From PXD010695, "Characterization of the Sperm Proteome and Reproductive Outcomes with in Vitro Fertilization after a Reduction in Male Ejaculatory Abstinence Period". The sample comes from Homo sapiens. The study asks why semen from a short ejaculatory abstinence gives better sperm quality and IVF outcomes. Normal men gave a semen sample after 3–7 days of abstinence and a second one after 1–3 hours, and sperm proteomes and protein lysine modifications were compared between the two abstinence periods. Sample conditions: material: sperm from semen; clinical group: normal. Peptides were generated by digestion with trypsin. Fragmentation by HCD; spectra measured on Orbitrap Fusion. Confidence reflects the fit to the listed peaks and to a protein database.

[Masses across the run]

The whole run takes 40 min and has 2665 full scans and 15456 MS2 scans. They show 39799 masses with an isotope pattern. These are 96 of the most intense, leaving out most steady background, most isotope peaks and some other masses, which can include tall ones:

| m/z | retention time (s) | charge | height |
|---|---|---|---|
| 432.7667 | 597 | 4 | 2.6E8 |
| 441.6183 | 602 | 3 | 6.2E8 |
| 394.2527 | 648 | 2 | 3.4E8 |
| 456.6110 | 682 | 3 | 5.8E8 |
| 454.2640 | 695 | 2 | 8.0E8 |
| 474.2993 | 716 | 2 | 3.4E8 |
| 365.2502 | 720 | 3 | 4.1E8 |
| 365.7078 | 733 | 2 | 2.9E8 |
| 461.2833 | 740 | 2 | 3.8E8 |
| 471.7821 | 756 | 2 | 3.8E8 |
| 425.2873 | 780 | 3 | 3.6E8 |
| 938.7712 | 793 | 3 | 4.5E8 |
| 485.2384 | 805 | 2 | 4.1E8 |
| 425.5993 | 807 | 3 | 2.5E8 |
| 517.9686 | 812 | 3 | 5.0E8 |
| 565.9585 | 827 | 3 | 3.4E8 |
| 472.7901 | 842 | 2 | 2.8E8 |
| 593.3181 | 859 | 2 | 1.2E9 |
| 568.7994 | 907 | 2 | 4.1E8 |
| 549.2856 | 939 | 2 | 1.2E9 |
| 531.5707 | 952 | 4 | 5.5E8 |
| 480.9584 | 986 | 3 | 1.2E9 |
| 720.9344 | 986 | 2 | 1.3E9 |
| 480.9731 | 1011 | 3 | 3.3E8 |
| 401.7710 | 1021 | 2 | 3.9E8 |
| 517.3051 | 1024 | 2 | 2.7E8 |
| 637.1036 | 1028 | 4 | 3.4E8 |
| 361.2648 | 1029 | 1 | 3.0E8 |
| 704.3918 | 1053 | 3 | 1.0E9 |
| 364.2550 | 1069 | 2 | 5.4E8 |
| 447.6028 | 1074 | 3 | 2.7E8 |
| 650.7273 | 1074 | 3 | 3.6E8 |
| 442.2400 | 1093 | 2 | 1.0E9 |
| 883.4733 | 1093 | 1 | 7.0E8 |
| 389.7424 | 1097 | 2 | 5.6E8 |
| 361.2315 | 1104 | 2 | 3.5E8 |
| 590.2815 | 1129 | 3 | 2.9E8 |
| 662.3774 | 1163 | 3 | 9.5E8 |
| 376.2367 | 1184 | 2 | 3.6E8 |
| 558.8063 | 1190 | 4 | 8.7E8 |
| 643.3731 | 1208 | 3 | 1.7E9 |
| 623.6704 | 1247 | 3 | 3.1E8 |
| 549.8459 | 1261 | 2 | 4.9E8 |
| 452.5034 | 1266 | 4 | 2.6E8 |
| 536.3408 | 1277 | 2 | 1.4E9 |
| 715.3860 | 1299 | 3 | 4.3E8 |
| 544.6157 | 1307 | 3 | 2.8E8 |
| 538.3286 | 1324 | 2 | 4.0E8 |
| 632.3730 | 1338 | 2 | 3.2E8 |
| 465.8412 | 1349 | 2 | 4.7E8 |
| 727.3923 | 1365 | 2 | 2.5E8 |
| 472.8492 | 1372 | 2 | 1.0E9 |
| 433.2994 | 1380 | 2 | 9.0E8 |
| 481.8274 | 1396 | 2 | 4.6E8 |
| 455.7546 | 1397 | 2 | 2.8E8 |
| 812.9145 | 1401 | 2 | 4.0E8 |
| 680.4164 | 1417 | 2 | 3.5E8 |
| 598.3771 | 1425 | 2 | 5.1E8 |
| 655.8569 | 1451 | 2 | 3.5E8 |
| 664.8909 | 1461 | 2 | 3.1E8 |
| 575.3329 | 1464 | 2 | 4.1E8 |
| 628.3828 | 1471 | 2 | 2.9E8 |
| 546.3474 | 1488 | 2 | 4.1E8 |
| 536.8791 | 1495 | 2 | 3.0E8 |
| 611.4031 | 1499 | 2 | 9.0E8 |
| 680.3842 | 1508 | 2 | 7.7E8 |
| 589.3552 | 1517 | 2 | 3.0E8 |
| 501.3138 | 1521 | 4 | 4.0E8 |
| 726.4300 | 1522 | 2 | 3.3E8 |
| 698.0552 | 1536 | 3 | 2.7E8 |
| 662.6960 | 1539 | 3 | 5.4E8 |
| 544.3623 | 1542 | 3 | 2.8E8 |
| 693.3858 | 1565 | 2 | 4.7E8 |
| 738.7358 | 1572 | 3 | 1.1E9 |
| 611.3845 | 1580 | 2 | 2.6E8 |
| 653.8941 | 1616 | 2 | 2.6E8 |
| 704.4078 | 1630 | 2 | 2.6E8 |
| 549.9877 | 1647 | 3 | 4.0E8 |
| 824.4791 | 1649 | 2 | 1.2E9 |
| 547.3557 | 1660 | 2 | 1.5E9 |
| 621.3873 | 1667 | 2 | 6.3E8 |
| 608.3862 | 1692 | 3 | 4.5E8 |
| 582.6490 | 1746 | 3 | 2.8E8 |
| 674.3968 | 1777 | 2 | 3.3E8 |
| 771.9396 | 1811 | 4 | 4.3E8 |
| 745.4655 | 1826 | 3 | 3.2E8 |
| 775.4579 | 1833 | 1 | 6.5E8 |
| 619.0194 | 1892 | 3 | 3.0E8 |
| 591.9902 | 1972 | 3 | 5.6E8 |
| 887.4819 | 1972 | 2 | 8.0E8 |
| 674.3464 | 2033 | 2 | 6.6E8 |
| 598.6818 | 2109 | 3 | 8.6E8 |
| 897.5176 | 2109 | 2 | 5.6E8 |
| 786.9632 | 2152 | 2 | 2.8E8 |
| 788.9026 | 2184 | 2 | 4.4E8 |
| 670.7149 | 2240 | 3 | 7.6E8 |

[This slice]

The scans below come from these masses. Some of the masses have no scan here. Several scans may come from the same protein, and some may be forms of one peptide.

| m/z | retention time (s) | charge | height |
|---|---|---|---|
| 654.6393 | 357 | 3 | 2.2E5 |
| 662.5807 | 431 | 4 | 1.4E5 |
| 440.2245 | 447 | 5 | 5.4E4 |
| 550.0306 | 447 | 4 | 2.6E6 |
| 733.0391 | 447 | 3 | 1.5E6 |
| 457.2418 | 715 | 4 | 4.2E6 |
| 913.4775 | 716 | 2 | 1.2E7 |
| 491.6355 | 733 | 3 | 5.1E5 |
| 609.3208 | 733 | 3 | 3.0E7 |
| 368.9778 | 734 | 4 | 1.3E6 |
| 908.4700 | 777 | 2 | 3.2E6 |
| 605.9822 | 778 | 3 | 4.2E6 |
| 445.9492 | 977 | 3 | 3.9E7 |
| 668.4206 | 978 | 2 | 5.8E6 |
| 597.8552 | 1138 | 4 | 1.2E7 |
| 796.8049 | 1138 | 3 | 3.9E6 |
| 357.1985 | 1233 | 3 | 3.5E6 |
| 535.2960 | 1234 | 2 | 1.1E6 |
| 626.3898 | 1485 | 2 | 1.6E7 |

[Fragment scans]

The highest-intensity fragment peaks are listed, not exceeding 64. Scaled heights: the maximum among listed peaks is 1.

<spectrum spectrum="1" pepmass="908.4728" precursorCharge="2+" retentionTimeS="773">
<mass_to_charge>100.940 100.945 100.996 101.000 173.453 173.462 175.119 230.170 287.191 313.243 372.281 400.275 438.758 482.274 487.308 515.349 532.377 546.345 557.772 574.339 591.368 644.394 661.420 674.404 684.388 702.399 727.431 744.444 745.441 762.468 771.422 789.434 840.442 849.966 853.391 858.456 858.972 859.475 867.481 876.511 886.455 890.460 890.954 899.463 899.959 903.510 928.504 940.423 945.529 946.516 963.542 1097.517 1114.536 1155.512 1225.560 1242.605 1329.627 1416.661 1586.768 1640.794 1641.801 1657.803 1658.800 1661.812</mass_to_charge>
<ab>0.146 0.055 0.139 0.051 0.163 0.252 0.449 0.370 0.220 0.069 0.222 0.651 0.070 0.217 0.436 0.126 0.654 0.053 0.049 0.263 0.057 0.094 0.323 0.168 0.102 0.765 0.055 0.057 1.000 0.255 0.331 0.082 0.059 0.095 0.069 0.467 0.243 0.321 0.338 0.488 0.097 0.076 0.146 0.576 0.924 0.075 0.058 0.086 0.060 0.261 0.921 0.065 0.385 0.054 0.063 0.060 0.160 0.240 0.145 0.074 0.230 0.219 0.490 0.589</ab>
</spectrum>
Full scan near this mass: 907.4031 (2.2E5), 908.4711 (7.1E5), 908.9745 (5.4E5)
Top hit: [TMT6plex]-GLSSQC[Trioxidation]SNTEK[TMT6plex]R
Confidence: 0.90
Also possible: n/a
Annotated peaks: y_1 (175.12) | y_2 (532.38) | y_3 (661.42) | y_4 (762.47) | y_5 (876.51) | y_6 (963.54) | y_6^2+ (482.27) | y_7 (1114.54) | y_7^2+ (557.77) | y_8 (1242.61) | y_9 (1329.63) | y_10 (1416.66) | b_1 (287.19) | b_2 (400.28) | b_3 (487.31) | b_4 (574.34) | b_5 (702.40) | b_6 (853.39) | b_7 (940.42) | b_9 (1155.51) | b_11 (1641.80) | y_2-NH3 (515.35) | y_3-NH3 (644.39) | y_4-NH3 (745.44) | y_5-NH3 (859.48) | y_6-H2O (945.53) | y_6-NH3 (946.52) | y_7-NH3 (1097.52) | y_8-NH3 (1225.56) | b_5-H2O (684.39) | a_2 (372.28) | a_4 (546.35) | a_5 (674.40) | precursor-H2O^2+ (899.46) | precursor-NH3^2+ (899.96) | whole tag (230.17)

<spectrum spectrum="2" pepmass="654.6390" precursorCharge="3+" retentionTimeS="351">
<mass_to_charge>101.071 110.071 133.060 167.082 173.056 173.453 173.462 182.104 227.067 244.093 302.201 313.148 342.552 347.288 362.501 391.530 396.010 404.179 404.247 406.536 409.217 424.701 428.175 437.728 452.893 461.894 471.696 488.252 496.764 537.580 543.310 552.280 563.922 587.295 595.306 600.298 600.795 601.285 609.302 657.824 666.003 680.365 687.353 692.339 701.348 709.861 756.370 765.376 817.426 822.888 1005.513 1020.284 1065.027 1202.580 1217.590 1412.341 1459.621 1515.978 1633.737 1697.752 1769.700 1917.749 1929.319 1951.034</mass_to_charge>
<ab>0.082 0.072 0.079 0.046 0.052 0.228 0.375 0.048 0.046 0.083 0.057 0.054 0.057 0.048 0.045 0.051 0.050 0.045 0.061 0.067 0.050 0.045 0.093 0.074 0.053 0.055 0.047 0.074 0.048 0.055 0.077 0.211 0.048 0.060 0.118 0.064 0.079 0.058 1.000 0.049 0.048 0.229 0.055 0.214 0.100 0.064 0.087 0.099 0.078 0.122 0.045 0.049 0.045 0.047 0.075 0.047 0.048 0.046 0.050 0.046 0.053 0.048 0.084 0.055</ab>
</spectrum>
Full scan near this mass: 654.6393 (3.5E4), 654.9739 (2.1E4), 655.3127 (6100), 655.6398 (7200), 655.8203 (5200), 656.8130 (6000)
Top hit: [TMT6plex]-GGQAHHGTQNPSQDQGN
Confidence: 0.99
Also possible: n/a
Annotated peaks: y_1 (133.06) | b_4 (543.31) | b_5 (680.37) | b_6 (817.43) | b_6^2+ (409.22) | b_7^2+ (437.73) | b_8^2+ (488.25) | b_9^2+ (552.28) | b_10 (1217.59) | b_10^2+ (609.30) | b_11^2+ (657.82) | b_12^2+ (701.35) | b_13^2+ (765.38) | b_14^2+ (822.89) | y_2-NH3 (173.06) | b_10-H2O^2+ (600.30) | b_10-NH3^2+ (600.80) | b_12-H2O^2+ (692.34) | b_13-H2O^2+ (756.37) | int. QD (244.09) | int. PSQ (313.15) | int. PSQD (428.18) | Imm-Q (101.07) | Imm-H (110.07)

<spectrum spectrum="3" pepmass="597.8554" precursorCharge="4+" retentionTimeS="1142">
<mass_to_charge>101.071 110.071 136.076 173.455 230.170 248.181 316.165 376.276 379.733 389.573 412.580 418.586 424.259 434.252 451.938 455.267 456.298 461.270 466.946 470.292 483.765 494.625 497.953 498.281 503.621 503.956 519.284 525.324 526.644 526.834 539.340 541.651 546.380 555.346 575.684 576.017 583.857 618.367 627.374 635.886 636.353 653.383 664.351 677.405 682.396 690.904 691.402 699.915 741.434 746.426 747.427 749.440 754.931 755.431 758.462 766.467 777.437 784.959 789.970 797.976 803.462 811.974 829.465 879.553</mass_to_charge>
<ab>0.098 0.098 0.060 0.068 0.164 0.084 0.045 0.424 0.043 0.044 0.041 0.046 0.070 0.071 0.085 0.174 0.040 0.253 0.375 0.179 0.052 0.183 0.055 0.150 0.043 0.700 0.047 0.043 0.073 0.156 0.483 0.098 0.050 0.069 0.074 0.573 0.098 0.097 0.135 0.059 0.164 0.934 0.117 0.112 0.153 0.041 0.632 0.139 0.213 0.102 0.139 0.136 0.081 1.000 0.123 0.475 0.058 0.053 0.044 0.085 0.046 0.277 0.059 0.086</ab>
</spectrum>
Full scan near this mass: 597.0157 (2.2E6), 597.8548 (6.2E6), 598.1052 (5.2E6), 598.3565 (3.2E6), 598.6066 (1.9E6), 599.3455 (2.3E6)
Top hit: [TMT6plex]-SK[TMT6plex]QHLGGSQQLLNYK[TMT6plex]
Confidence: 0.99
Also possible: n/a
Annotated peaks: y_1 (376.28) | y_2 (539.34) | y_3 (653.38) | y_4 (766.47) | y_5 (879.55) | b_4^2+ (470.29) | b_5^2+ (526.83) | b_6^2+ (555.35) | b_7^2+ (583.86) | b_7^3+ (389.57) | b_8^2+ (627.37) | b_8^3+ (418.59) | b_9^2+ (691.40) | b_9^3+ (461.27) | b_10^2+ (755.43) | b_10^3+ (503.96) | b_11^2+ (811.97) | b_11^3+ (541.65) | y_3-NH3 (636.35) | y_4-NH3 (749.44) | b_8-H2O^2+ (618.37) | b_9-H2O^2+ (682.40) | b_10-H2O^2+ (746.43) | b_11-NH3^2+ (803.46) | Imm-Q (101.07) | Imm-H (110.07) | Imm-Y (136.08) | whole tag (230.17)

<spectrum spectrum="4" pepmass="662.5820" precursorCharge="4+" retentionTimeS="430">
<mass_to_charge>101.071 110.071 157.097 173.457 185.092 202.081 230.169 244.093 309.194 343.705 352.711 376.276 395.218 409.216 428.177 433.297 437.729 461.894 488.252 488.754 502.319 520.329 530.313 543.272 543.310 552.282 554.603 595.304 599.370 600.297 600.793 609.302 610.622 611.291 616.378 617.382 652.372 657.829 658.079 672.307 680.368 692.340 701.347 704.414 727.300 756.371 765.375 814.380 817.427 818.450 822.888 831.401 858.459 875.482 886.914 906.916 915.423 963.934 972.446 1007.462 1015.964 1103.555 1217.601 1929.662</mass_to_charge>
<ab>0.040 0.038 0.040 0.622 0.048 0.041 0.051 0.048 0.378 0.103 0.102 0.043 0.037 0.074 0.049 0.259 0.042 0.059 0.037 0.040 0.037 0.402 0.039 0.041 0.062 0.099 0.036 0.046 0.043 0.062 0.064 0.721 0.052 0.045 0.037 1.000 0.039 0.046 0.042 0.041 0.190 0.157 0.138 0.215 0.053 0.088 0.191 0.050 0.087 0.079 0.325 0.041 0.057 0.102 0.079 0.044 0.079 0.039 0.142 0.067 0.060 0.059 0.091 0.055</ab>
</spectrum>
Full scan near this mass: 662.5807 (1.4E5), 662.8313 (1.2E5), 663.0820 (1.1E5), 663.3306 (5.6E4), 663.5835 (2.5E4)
Compared with scan 2, the neutral mass is about 685.40 Da heavier. Recurring here: that scan's b_8^2+, b_9^2+, b_10, b_10^2+, b_11^2+, b_12^2+, b_13^2+ and b_14^2+. Moved by the same mass: scan 2's y_1 to 818.45 (y_6 here).
Top hit: [TMT6plex]-GGQAHHGTQNPSQDQGNSPSGK[TMT6plex]
Confidence: 0.99
Also possible: n/a
Annotated peaks: y_1 (376.28) | y_2 (433.30) | y_3 (520.33) | y_4 (617.38) | y_4^2+ (309.19) | y_5 (704.41) | y_5^2+ (352.71) | y_6 (818.45) | y_7 (875.48) | b_4 (543.31) | b_5 (680.37) | b_6 (817.43) | b_6^2+ (409.22) | b_7^2+ (437.73) | b_8^2+ (488.25) | b_9 (1103.56) | b_9^2+ (552.28) | b_10 (1217.60) | b_10^2+ (609.30) | b_11^2+ (657.83) | b_12^2+ (701.35) | b_13^2+ (765.38) | b_14^2+ (822.89) | b_15^2+ (886.91) | b_16^2+ (915.42) | b_16^3+ (610.62) | b_17^2+ (972.45) | b_18^2+ (1015.96) | y_3-H2O (502.32) | y_4-H2O (599.37) | y_5-H2O^2+ (343.71) | y_7-NH3 (858.46) | b_9-H2O^2+ (543.27) | b_10-H2O^2+ (600.30) | b_10-NH3^2+ (600.79) | b_12-H2O^2+ (692.34) | b_13-H2O^2+ (756.37) | b_14-NH3^2+ (814.38) | b_16-NH3^2+ (906.92) | b_17-NH3^2+ (963.93) | a_5 (652.37) | precursor-H2O^4+ (658.08) | int. PS-CO (157.10) | int. PS (185.09) | int. NS (202.08) | int. QD (244.09) | int. PSQD (428.18) | Imm-Q (101.07) | Imm-H (110.07) | whole tag (230.17) | b_8^2+ iso1 (488.75)

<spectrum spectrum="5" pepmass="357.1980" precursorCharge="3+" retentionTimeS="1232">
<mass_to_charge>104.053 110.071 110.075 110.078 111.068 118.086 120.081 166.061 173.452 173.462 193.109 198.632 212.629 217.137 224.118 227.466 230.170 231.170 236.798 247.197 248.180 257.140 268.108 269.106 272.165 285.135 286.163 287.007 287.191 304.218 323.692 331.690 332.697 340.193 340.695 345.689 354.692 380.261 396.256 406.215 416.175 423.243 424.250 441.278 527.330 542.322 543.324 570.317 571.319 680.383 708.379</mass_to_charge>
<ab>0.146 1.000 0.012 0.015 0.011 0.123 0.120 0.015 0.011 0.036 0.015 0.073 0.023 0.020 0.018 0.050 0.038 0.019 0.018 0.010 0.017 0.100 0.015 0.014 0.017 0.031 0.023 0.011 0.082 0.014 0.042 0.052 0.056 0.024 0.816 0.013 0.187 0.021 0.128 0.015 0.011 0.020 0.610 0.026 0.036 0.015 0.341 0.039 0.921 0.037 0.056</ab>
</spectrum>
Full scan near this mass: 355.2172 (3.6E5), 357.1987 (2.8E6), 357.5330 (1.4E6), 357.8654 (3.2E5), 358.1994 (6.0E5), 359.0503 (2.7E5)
Top hit: [TMT6plex]-GHFHMIV
Confidence: 0.95
Also possible: n/a
Annotated peaks: y_1 (118.09) | y_2 (231.17) | b_1 (287.19) | b_2 (424.25) | b_2^2+ (212.63) | b_3 (571.32) | b_3^2+ (286.16) | b_4 (708.38) | b_4^2+ (354.69) | b_4-H2O^2+ (345.69) | a_2 (396.26) | a_3 (543.32) | a_4 (680.38) | int. HF-CO (257.14) | int. HM (269.11) | int. HF (285.14) | int. FHM (416.18) | Imm-M (104.05) | Imm-H (110.07) | Imm-F (120.08) | whole tag (230.17)

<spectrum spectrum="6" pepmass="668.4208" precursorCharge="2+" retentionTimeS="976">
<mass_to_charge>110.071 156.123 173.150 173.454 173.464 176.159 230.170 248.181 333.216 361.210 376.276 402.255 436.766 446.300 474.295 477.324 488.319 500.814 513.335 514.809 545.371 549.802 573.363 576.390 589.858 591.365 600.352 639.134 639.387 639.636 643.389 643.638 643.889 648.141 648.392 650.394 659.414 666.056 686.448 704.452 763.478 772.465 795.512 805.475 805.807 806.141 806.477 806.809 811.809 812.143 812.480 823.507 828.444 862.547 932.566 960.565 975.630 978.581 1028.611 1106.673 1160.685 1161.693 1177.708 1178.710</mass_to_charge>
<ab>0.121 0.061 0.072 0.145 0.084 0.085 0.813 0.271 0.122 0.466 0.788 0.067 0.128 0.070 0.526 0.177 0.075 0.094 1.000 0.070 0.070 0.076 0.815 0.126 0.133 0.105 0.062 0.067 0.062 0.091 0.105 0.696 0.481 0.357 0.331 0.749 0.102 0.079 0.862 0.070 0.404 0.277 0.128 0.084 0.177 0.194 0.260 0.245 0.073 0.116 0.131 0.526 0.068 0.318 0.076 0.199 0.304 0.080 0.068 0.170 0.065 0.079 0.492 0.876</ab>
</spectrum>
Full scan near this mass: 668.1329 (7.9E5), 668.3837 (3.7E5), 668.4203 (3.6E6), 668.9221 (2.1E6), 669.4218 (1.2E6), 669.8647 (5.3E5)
Top hit: [TMT6plex]-MIVIHHK[TMT6plex]
Confidence: 0.99
Also possible: n/a
Annotated peaks: y_1 (376.28) | y_2 (513.34) | y_3 (650.39) | y_4 (763.48) | y_5 (862.55) | y_6 (975.63) | y_6^2+ (488.32) | b_1 (361.21) | b_2 (474.30) | b_3 (573.36) | b_4 (686.45) | b_5 (823.51) | b_6 (960.57) | a_1 (333.22) | a_2 (446.30) | a_3 (545.37) | a_5 (795.51) | a_6 (932.57) | precursor-H2O^2+ (659.41) | Imm-H (110.07) | whole tag (230.17)

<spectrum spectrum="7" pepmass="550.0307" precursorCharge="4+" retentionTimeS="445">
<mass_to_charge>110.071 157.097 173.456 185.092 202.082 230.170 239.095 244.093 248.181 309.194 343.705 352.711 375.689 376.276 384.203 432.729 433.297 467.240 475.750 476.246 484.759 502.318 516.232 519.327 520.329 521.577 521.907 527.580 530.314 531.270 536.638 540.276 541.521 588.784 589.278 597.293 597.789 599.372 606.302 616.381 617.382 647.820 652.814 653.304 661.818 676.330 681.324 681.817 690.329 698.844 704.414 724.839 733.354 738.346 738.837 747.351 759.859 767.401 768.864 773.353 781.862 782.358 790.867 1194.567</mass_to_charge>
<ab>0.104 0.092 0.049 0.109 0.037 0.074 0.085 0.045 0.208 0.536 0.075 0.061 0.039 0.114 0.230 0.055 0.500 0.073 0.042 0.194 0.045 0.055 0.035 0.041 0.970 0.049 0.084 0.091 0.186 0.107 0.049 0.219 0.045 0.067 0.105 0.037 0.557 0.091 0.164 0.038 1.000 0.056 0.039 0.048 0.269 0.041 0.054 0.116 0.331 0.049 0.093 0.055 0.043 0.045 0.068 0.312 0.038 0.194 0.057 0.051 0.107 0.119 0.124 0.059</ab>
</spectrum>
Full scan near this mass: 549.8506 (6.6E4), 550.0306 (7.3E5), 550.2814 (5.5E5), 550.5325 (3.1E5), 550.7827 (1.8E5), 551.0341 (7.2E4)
Against scan 4, this peptide measures about 450.21 Da lighter. Shared peaks include scan 4's y_1, y_2, y_3, y_4, y_4^2+, y_5 and y_5^2+. Shifted by that mass, divided by the ion's charge: that scan's b_10 to 767.40 (b_5 here), b_10^2+ to 384.20 (b_5^2+ here), b_11^2+ to 432.73 (b_6^2+ here), b_12^2+ to 476.25 (b_7^2+ here), b_13^2+ to 540.28 (b_8^2+ here).
Top hit: [TMT6plex]-HGTQNPSQDQGNSPSGK[TMT6plex]
Confidence: 0.99
Also possible: n/a
Annotated peaks: y_1 (376.28) | y_2 (433.30) | y_3 (520.33) | y_4 (617.38) | y_4^2+ (309.19) | y_5 (704.41) | y_5^2+ (352.71) | b_5 (767.40) | b_5^2+ (384.20) | b_6^2+ (432.73) | b_7^2+ (476.25) | b_8^2+ (540.28) | b_9 (1194.57) | b_9^2+ (597.79) | b_10^2+ (661.82) | b_11^2+ (690.33) | b_12^2+ (747.35) | b_13^2+ (790.87) | y_3-H2O (502.32) | y_4-H2O (599.37) | y_5-H2O^2+ (343.71) | b_5-NH3^2+ (375.69) | b_7-H2O^2+ (467.24) | b_8-H2O^2+ (531.27) | b_9-H2O^2+ (588.78) | b_9-NH3^2+ (589.28) | b_10-H2O^2+ (652.81) | b_10-NH3^2+ (653.30) | b_11-H2O^2+ (681.32) | b_11-NH3^2+ (681.82) | b_12-H2O^2+ (738.35) | b_12-NH3^2+ (738.84) | b_13-H2O^2+ (781.86) | b_13-NH3^2+ (782.36) | int. PS-CO (157.10) | int. PS (185.09) | int. NS (202.08) | int. QD (244.09) | Imm-H (110.07) | whole tag (230.17)

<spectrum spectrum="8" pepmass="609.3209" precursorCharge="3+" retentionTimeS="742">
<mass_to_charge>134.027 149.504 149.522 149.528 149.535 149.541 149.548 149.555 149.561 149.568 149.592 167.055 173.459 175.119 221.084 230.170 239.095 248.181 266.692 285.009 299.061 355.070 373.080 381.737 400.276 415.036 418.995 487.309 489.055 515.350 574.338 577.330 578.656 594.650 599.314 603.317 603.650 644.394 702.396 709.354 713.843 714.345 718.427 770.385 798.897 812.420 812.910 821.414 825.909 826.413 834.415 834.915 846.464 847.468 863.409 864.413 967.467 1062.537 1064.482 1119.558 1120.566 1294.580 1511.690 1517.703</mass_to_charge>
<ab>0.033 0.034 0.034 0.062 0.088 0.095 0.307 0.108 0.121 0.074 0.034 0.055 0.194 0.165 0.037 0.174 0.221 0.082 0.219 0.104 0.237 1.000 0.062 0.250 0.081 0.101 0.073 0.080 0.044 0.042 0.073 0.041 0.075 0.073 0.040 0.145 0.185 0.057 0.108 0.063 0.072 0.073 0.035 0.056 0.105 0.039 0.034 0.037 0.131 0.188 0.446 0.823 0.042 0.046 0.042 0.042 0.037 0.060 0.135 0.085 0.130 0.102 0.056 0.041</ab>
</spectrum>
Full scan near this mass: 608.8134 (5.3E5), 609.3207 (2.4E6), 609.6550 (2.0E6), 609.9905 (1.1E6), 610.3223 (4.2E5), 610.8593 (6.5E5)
Relative to scan 1, the neutral mass is about 10.01 Da heavier. Shared peaks include that scan's b_2, b_3, b_4, b_5 and y_1.
Top hit: [TMT6plex]-GLSSQC[Carbamidomethyl]SN[Deamidated]TEK[TMT6plex]R
Confidence: 0.98
Also possible: n/a
Annotated peaks: y_1 (175.12) | y_2^2+ (266.69) | y_4^2+ (381.74) | y_10^2+ (713.84) | y_11^2+ (770.39) | b_2 (400.28) | b_3 (487.31) | b_4 (574.34) | b_5 (702.40) | b_8 (1064.48) | b_10 (1294.58) | b_11^2+ (826.41) | y_2-NH3 (515.35) | y_3-NH3 (644.39) | precursor-H2O^3+ (603.32) | precursor-NH3^3+ (603.65) | whole tag (230.17) | y_10^2+ iso1 (714.35)

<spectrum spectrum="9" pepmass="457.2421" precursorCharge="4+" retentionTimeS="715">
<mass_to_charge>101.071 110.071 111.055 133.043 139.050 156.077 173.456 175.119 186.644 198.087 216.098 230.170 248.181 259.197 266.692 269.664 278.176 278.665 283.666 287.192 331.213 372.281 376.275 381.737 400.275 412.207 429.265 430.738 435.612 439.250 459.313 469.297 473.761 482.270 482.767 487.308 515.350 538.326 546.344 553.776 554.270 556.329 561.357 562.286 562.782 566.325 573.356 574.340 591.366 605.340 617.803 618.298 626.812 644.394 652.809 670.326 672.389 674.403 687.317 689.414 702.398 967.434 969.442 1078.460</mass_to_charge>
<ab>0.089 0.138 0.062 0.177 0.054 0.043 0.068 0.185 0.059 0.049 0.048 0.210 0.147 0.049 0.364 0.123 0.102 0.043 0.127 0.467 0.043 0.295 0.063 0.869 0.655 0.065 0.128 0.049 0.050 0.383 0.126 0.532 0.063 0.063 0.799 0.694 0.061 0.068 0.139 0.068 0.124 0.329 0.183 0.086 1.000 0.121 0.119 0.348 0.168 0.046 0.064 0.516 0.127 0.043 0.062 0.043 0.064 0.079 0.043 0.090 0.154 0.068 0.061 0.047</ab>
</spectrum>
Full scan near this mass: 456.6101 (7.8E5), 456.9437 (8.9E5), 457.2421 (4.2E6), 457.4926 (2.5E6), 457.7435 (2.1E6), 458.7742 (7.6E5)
The same neutral mass as scan 8, at another charge and at about the same time. Shared peaks include that scan's b_2, b_3, b_4, b_5, y_1, y_2^2+ and y_4^2+.
Top hit: [TMT6plex]-GLSSQC[Carbamidomethyl]SN[Deamidated]TEK[TMT6plex]R
Confidence: 0.98
Also possible: n/a
Annotated peaks: y_1 (175.12) | y_2^2+ (266.69) | y_3^2+ (331.21) | y_4^2+ (381.74) | y_5^2+ (439.25) | y_6^2+ (482.77) | y_7^2+ (562.78) | y_8^2+ (626.81) | y_9^2+ (670.33) | b_1 (287.19) | b_2 (400.28) | b_3 (487.31) | b_4 (574.34) | b_5 (702.40) | y_2-NH3 (515.35) | y_3-NH3 (644.39) | y_5-NH3^2+ (430.74) | y_6-H2O^2+ (473.76) | y_7-H2O^2+ (553.78) | y_7-NH3^2+ (554.27) | y_8-H2O^2+ (617.80) | y_8-NH3^2+ (618.30) | b_3-H2O (469.30) | b_4-H2O (556.33) | a_1 (259.20) | a_2 (372.28) | a_3 (459.31) | a_4 (546.34) | a_5 (674.40) | int. SQ-H2O (198.09) | int. SQ (216.10) | Imm-Q (101.07) | Imm-C(cam) (133.04) | whole tag (230.17)

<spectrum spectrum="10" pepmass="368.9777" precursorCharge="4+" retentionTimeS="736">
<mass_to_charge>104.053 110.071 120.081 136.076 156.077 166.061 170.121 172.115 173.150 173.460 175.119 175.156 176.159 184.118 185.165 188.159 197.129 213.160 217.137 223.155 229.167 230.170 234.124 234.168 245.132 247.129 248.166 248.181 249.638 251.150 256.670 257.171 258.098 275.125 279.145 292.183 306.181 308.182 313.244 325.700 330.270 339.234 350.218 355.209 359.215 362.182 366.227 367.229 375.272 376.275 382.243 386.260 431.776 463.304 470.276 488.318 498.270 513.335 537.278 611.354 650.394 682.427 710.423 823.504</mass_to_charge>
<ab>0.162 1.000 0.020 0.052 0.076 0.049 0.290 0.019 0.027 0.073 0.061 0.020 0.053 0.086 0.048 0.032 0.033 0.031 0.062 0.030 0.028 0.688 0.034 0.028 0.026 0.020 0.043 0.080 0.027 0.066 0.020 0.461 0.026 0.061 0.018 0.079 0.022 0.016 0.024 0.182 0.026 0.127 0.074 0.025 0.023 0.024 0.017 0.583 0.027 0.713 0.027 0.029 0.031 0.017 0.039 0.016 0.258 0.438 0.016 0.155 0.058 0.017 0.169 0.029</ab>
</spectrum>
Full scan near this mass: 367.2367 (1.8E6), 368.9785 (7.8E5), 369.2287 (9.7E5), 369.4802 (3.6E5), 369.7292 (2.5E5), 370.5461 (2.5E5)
Compared with scan 6, this peptide measures about 137.05 Da heavier. Shared peaks include that scan's y_1, y_2, y_3 and y_6^2+. Moved by the same mass: scan 6's b_1 to 498.27 (b_2 here), b_2 to 611.35 (b_3 here), b_3 to 710.42 (b_4 here), b_4 to 823.50 (b_5 here).
Top hit: [TMT6plex]-HMIVIHHK[TMT6plex]
Confidence: 0.99
Also possible: n/a
Annotated peaks: y_1 (376.28) | y_2 (513.34) | y_2^2+ (257.17) | y_3 (650.39) | y_3^2+ (325.70) | y_4^2+ (382.24) | y_5^2+ (431.78) | y_6^2+ (488.32) | b_1 (367.23) | b_1^2+ (184.12) | b_2 (498.27) | b_2^2+ (249.64) | b_3 (611.35) | b_3^2+ (306.18) | b_4 (710.42) | b_5 (823.50) | a_1 (339.23) | a_2 (470.28) | a_4 (682.43) | int. IV-CO (185.17) | int. IV (213.16) | int. MI-CO (217.14) | int. IH-CO (223.16) | int. MI (245.13) | int. HH-CO (247.13) | int. IH (251.15) | int. HH (275.13) | int. VIH (350.22) | int. IVIH (463.30) | Imm-M (104.05) | Imm-H (110.07) | whole tag (230.17)

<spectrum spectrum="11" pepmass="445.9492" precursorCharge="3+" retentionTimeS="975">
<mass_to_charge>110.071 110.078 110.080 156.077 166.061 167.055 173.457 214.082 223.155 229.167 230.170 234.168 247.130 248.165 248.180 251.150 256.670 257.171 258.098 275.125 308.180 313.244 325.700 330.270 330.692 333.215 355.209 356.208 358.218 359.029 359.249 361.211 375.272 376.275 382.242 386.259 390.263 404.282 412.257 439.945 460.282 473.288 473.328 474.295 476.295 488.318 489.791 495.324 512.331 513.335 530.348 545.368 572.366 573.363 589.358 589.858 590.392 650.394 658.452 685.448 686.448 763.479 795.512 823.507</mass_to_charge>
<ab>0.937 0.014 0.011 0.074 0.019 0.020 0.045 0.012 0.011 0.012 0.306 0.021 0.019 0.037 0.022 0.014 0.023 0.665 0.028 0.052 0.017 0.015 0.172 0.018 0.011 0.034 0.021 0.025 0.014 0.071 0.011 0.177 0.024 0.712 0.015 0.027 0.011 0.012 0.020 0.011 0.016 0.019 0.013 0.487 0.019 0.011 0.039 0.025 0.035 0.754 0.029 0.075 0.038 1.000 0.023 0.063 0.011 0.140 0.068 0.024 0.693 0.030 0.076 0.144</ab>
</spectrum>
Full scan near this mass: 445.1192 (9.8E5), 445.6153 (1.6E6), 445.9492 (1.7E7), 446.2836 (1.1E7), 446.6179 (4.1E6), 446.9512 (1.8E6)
The same neutral mass as scan 6, in a different charge state and at about the same time. Recurring here: that scan's b_3, b_4, b_5, y_1, y_2, y_3, y_4 and y_6^2+.
Top hit: [TMT6plex]-MIVIHHK[TMT6plex]
Confidence: 0.99
Also possible: n/a
Annotated peaks: y_1 (376.28) | y_2 (513.34) | y_2^2+ (257.17) | y_3 (650.39) | y_3^2+ (325.70) | y_4 (763.48) | y_4^2+ (382.24) | y_6^2+ (488.32) | b_1 (361.21) | b_2 (474.30) | b_3 (573.36) | b_4 (686.45) | b_5 (823.51) | b_5^2+ (412.26) | y_1-NH3 (359.25) | y_2-H2O (495.32) | a_1 (333.22) | a_3 (545.37) | a_4 (658.45) | a_5 (795.51) | precursor-H2O^3+ (439.95) | int. IH-CO (223.16) | int. HH-CO (247.13) | int. IH (251.15) | int. HH (275.13) | Imm-H (110.07) | whole tag (230.17)

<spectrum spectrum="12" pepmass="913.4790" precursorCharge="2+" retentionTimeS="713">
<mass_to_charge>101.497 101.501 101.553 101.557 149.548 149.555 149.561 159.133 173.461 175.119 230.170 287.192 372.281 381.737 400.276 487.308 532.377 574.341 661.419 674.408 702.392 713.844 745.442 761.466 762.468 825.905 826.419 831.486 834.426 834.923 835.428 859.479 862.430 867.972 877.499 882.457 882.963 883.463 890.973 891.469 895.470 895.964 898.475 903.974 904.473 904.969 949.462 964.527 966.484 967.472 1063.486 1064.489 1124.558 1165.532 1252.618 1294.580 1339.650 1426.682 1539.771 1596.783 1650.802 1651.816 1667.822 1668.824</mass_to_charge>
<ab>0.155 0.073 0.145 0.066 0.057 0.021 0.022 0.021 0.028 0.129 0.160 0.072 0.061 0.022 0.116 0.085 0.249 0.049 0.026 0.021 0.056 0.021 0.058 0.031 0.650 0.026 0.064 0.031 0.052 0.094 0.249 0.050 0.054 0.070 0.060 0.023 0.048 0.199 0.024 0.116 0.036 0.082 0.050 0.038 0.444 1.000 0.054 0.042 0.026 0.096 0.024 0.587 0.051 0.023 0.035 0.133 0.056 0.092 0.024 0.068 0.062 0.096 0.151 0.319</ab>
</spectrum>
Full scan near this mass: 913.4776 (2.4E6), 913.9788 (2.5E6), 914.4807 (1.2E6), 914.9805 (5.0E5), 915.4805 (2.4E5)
The same neutral mass as scan 8, in a different charge state and at about the same time. The peaks in common include that scan's b_3, b_4, b_5, b_8, b_10, b_11^2+, y_1 and y_10^2+.
Top hit: [TMT6plex]-GLSSQC[Carbamidomethyl]SN[Deamidated]TEK[TMT6plex]R
Confidence: 0.99
Also possible: n/a
Annotated peaks: y_1 (175.12) | y_2 (532.38) | y_3 (661.42) | y_4 (762.47) | y_5 (877.50) | y_6 (964.53) | y_7 (1124.56) | y_8 (1252.62) | y_9 (1339.65) | y_10 (1426.68) | y_10^2+ (713.84) | y_11 (1539.77) | b_1 (287.19) | b_2 (400.28) | b_3 (487.31) | b_4 (574.34) | b_5 (702.39) | b_6 (862.43) | b_7 (949.46) | b_8 (1064.49) | b_9 (1165.53) | b_10 (1294.58) | b_11^2+ (826.42) | y_4-NH3 (745.44) | y_5-H2O (859.48) | a_2 (372.28) | a_5 (674.41) | precursor-H2O^2+ (904.47) | precursor-NH3^2+ (904.97) | whole tag (230.17)

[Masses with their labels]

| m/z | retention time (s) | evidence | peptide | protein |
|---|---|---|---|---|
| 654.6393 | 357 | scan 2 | [TMT6plex]-GGQAHHGTQNPSQDQGN | SEMG2 |
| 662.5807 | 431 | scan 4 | [TMT6plex]-GGQAHHGTQNPSQDQGNSPSGK[TMT6plex] | SEMG2 |
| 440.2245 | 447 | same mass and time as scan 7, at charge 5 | [TMT6plex]-HGTQNPSQDQGNSPSGK[TMT6plex] | SEMG2 |
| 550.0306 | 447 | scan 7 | [TMT6plex]-HGTQNPSQDQGNSPSGK[TMT6plex] | SEMG2 |
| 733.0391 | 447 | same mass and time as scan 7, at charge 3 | [TMT6plex]-HGTQNPSQDQGNSPSGK[TMT6plex] | SEMG2 |
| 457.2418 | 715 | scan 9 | [TMT6plex]-GLSSQC[Carbamidomethyl]SN[Deamidated]TEK[TMT6plex]R | SEMG2 |
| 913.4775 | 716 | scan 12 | [TMT6plex]-GLSSQC[Carbamidomethyl]SN[Deamidated]TEK[TMT6plex]R | SEMG2 |
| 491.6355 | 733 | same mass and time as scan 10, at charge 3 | [TMT6plex]-HMIVIHHK[TMT6plex] | SEMG2 |
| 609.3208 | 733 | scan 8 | [TMT6plex]-GLSSQC[Carbamidomethyl]SN[Deamidated]TEK[TMT6plex]R | SEMG2 |
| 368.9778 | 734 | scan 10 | [TMT6plex]-HMIVIHHK[TMT6plex] | SEMG2 |
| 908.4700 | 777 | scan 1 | [TMT6plex]-GLSSQC[Trioxidation]SNTEK[TMT6plex]R | SEMG2 |
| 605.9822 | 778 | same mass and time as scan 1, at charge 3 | [TMT6plex]-GLSSQC[Trioxidation]SNTEK[TMT6plex]R | SEMG2 |
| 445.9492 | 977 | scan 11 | [TMT6plex]-MIVIHHK[TMT6plex] | SEMG2 |
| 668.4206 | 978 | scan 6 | [TMT6plex]-MIVIHHK[TMT6plex] | SEMG2 |
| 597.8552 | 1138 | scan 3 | [TMT6plex]-SK[TMT6plex]QHLGGSQQLLNYK[TMT6plex] | SEMG2 |
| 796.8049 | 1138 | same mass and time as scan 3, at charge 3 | [TMT6plex]-SK[TMT6plex]QHLGGSQQLLNYK[TMT6plex] | SEMG2 |
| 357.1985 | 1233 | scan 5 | [TMT6plex]-GHFHMIV | SEMG2 |
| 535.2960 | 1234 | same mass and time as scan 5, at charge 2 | [TMT6plex]-GHFHMIV | SEMG2 |
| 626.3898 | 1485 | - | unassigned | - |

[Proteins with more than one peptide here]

- Scans 1, 2, 3, 4, 5, 6, 7, 8, 9, 10, 11 and 12: 8 peptides of Semenogelin-2 (SEMG2, Q02383). These scans cover residues 96-110 and 121-165 of its 582 residues.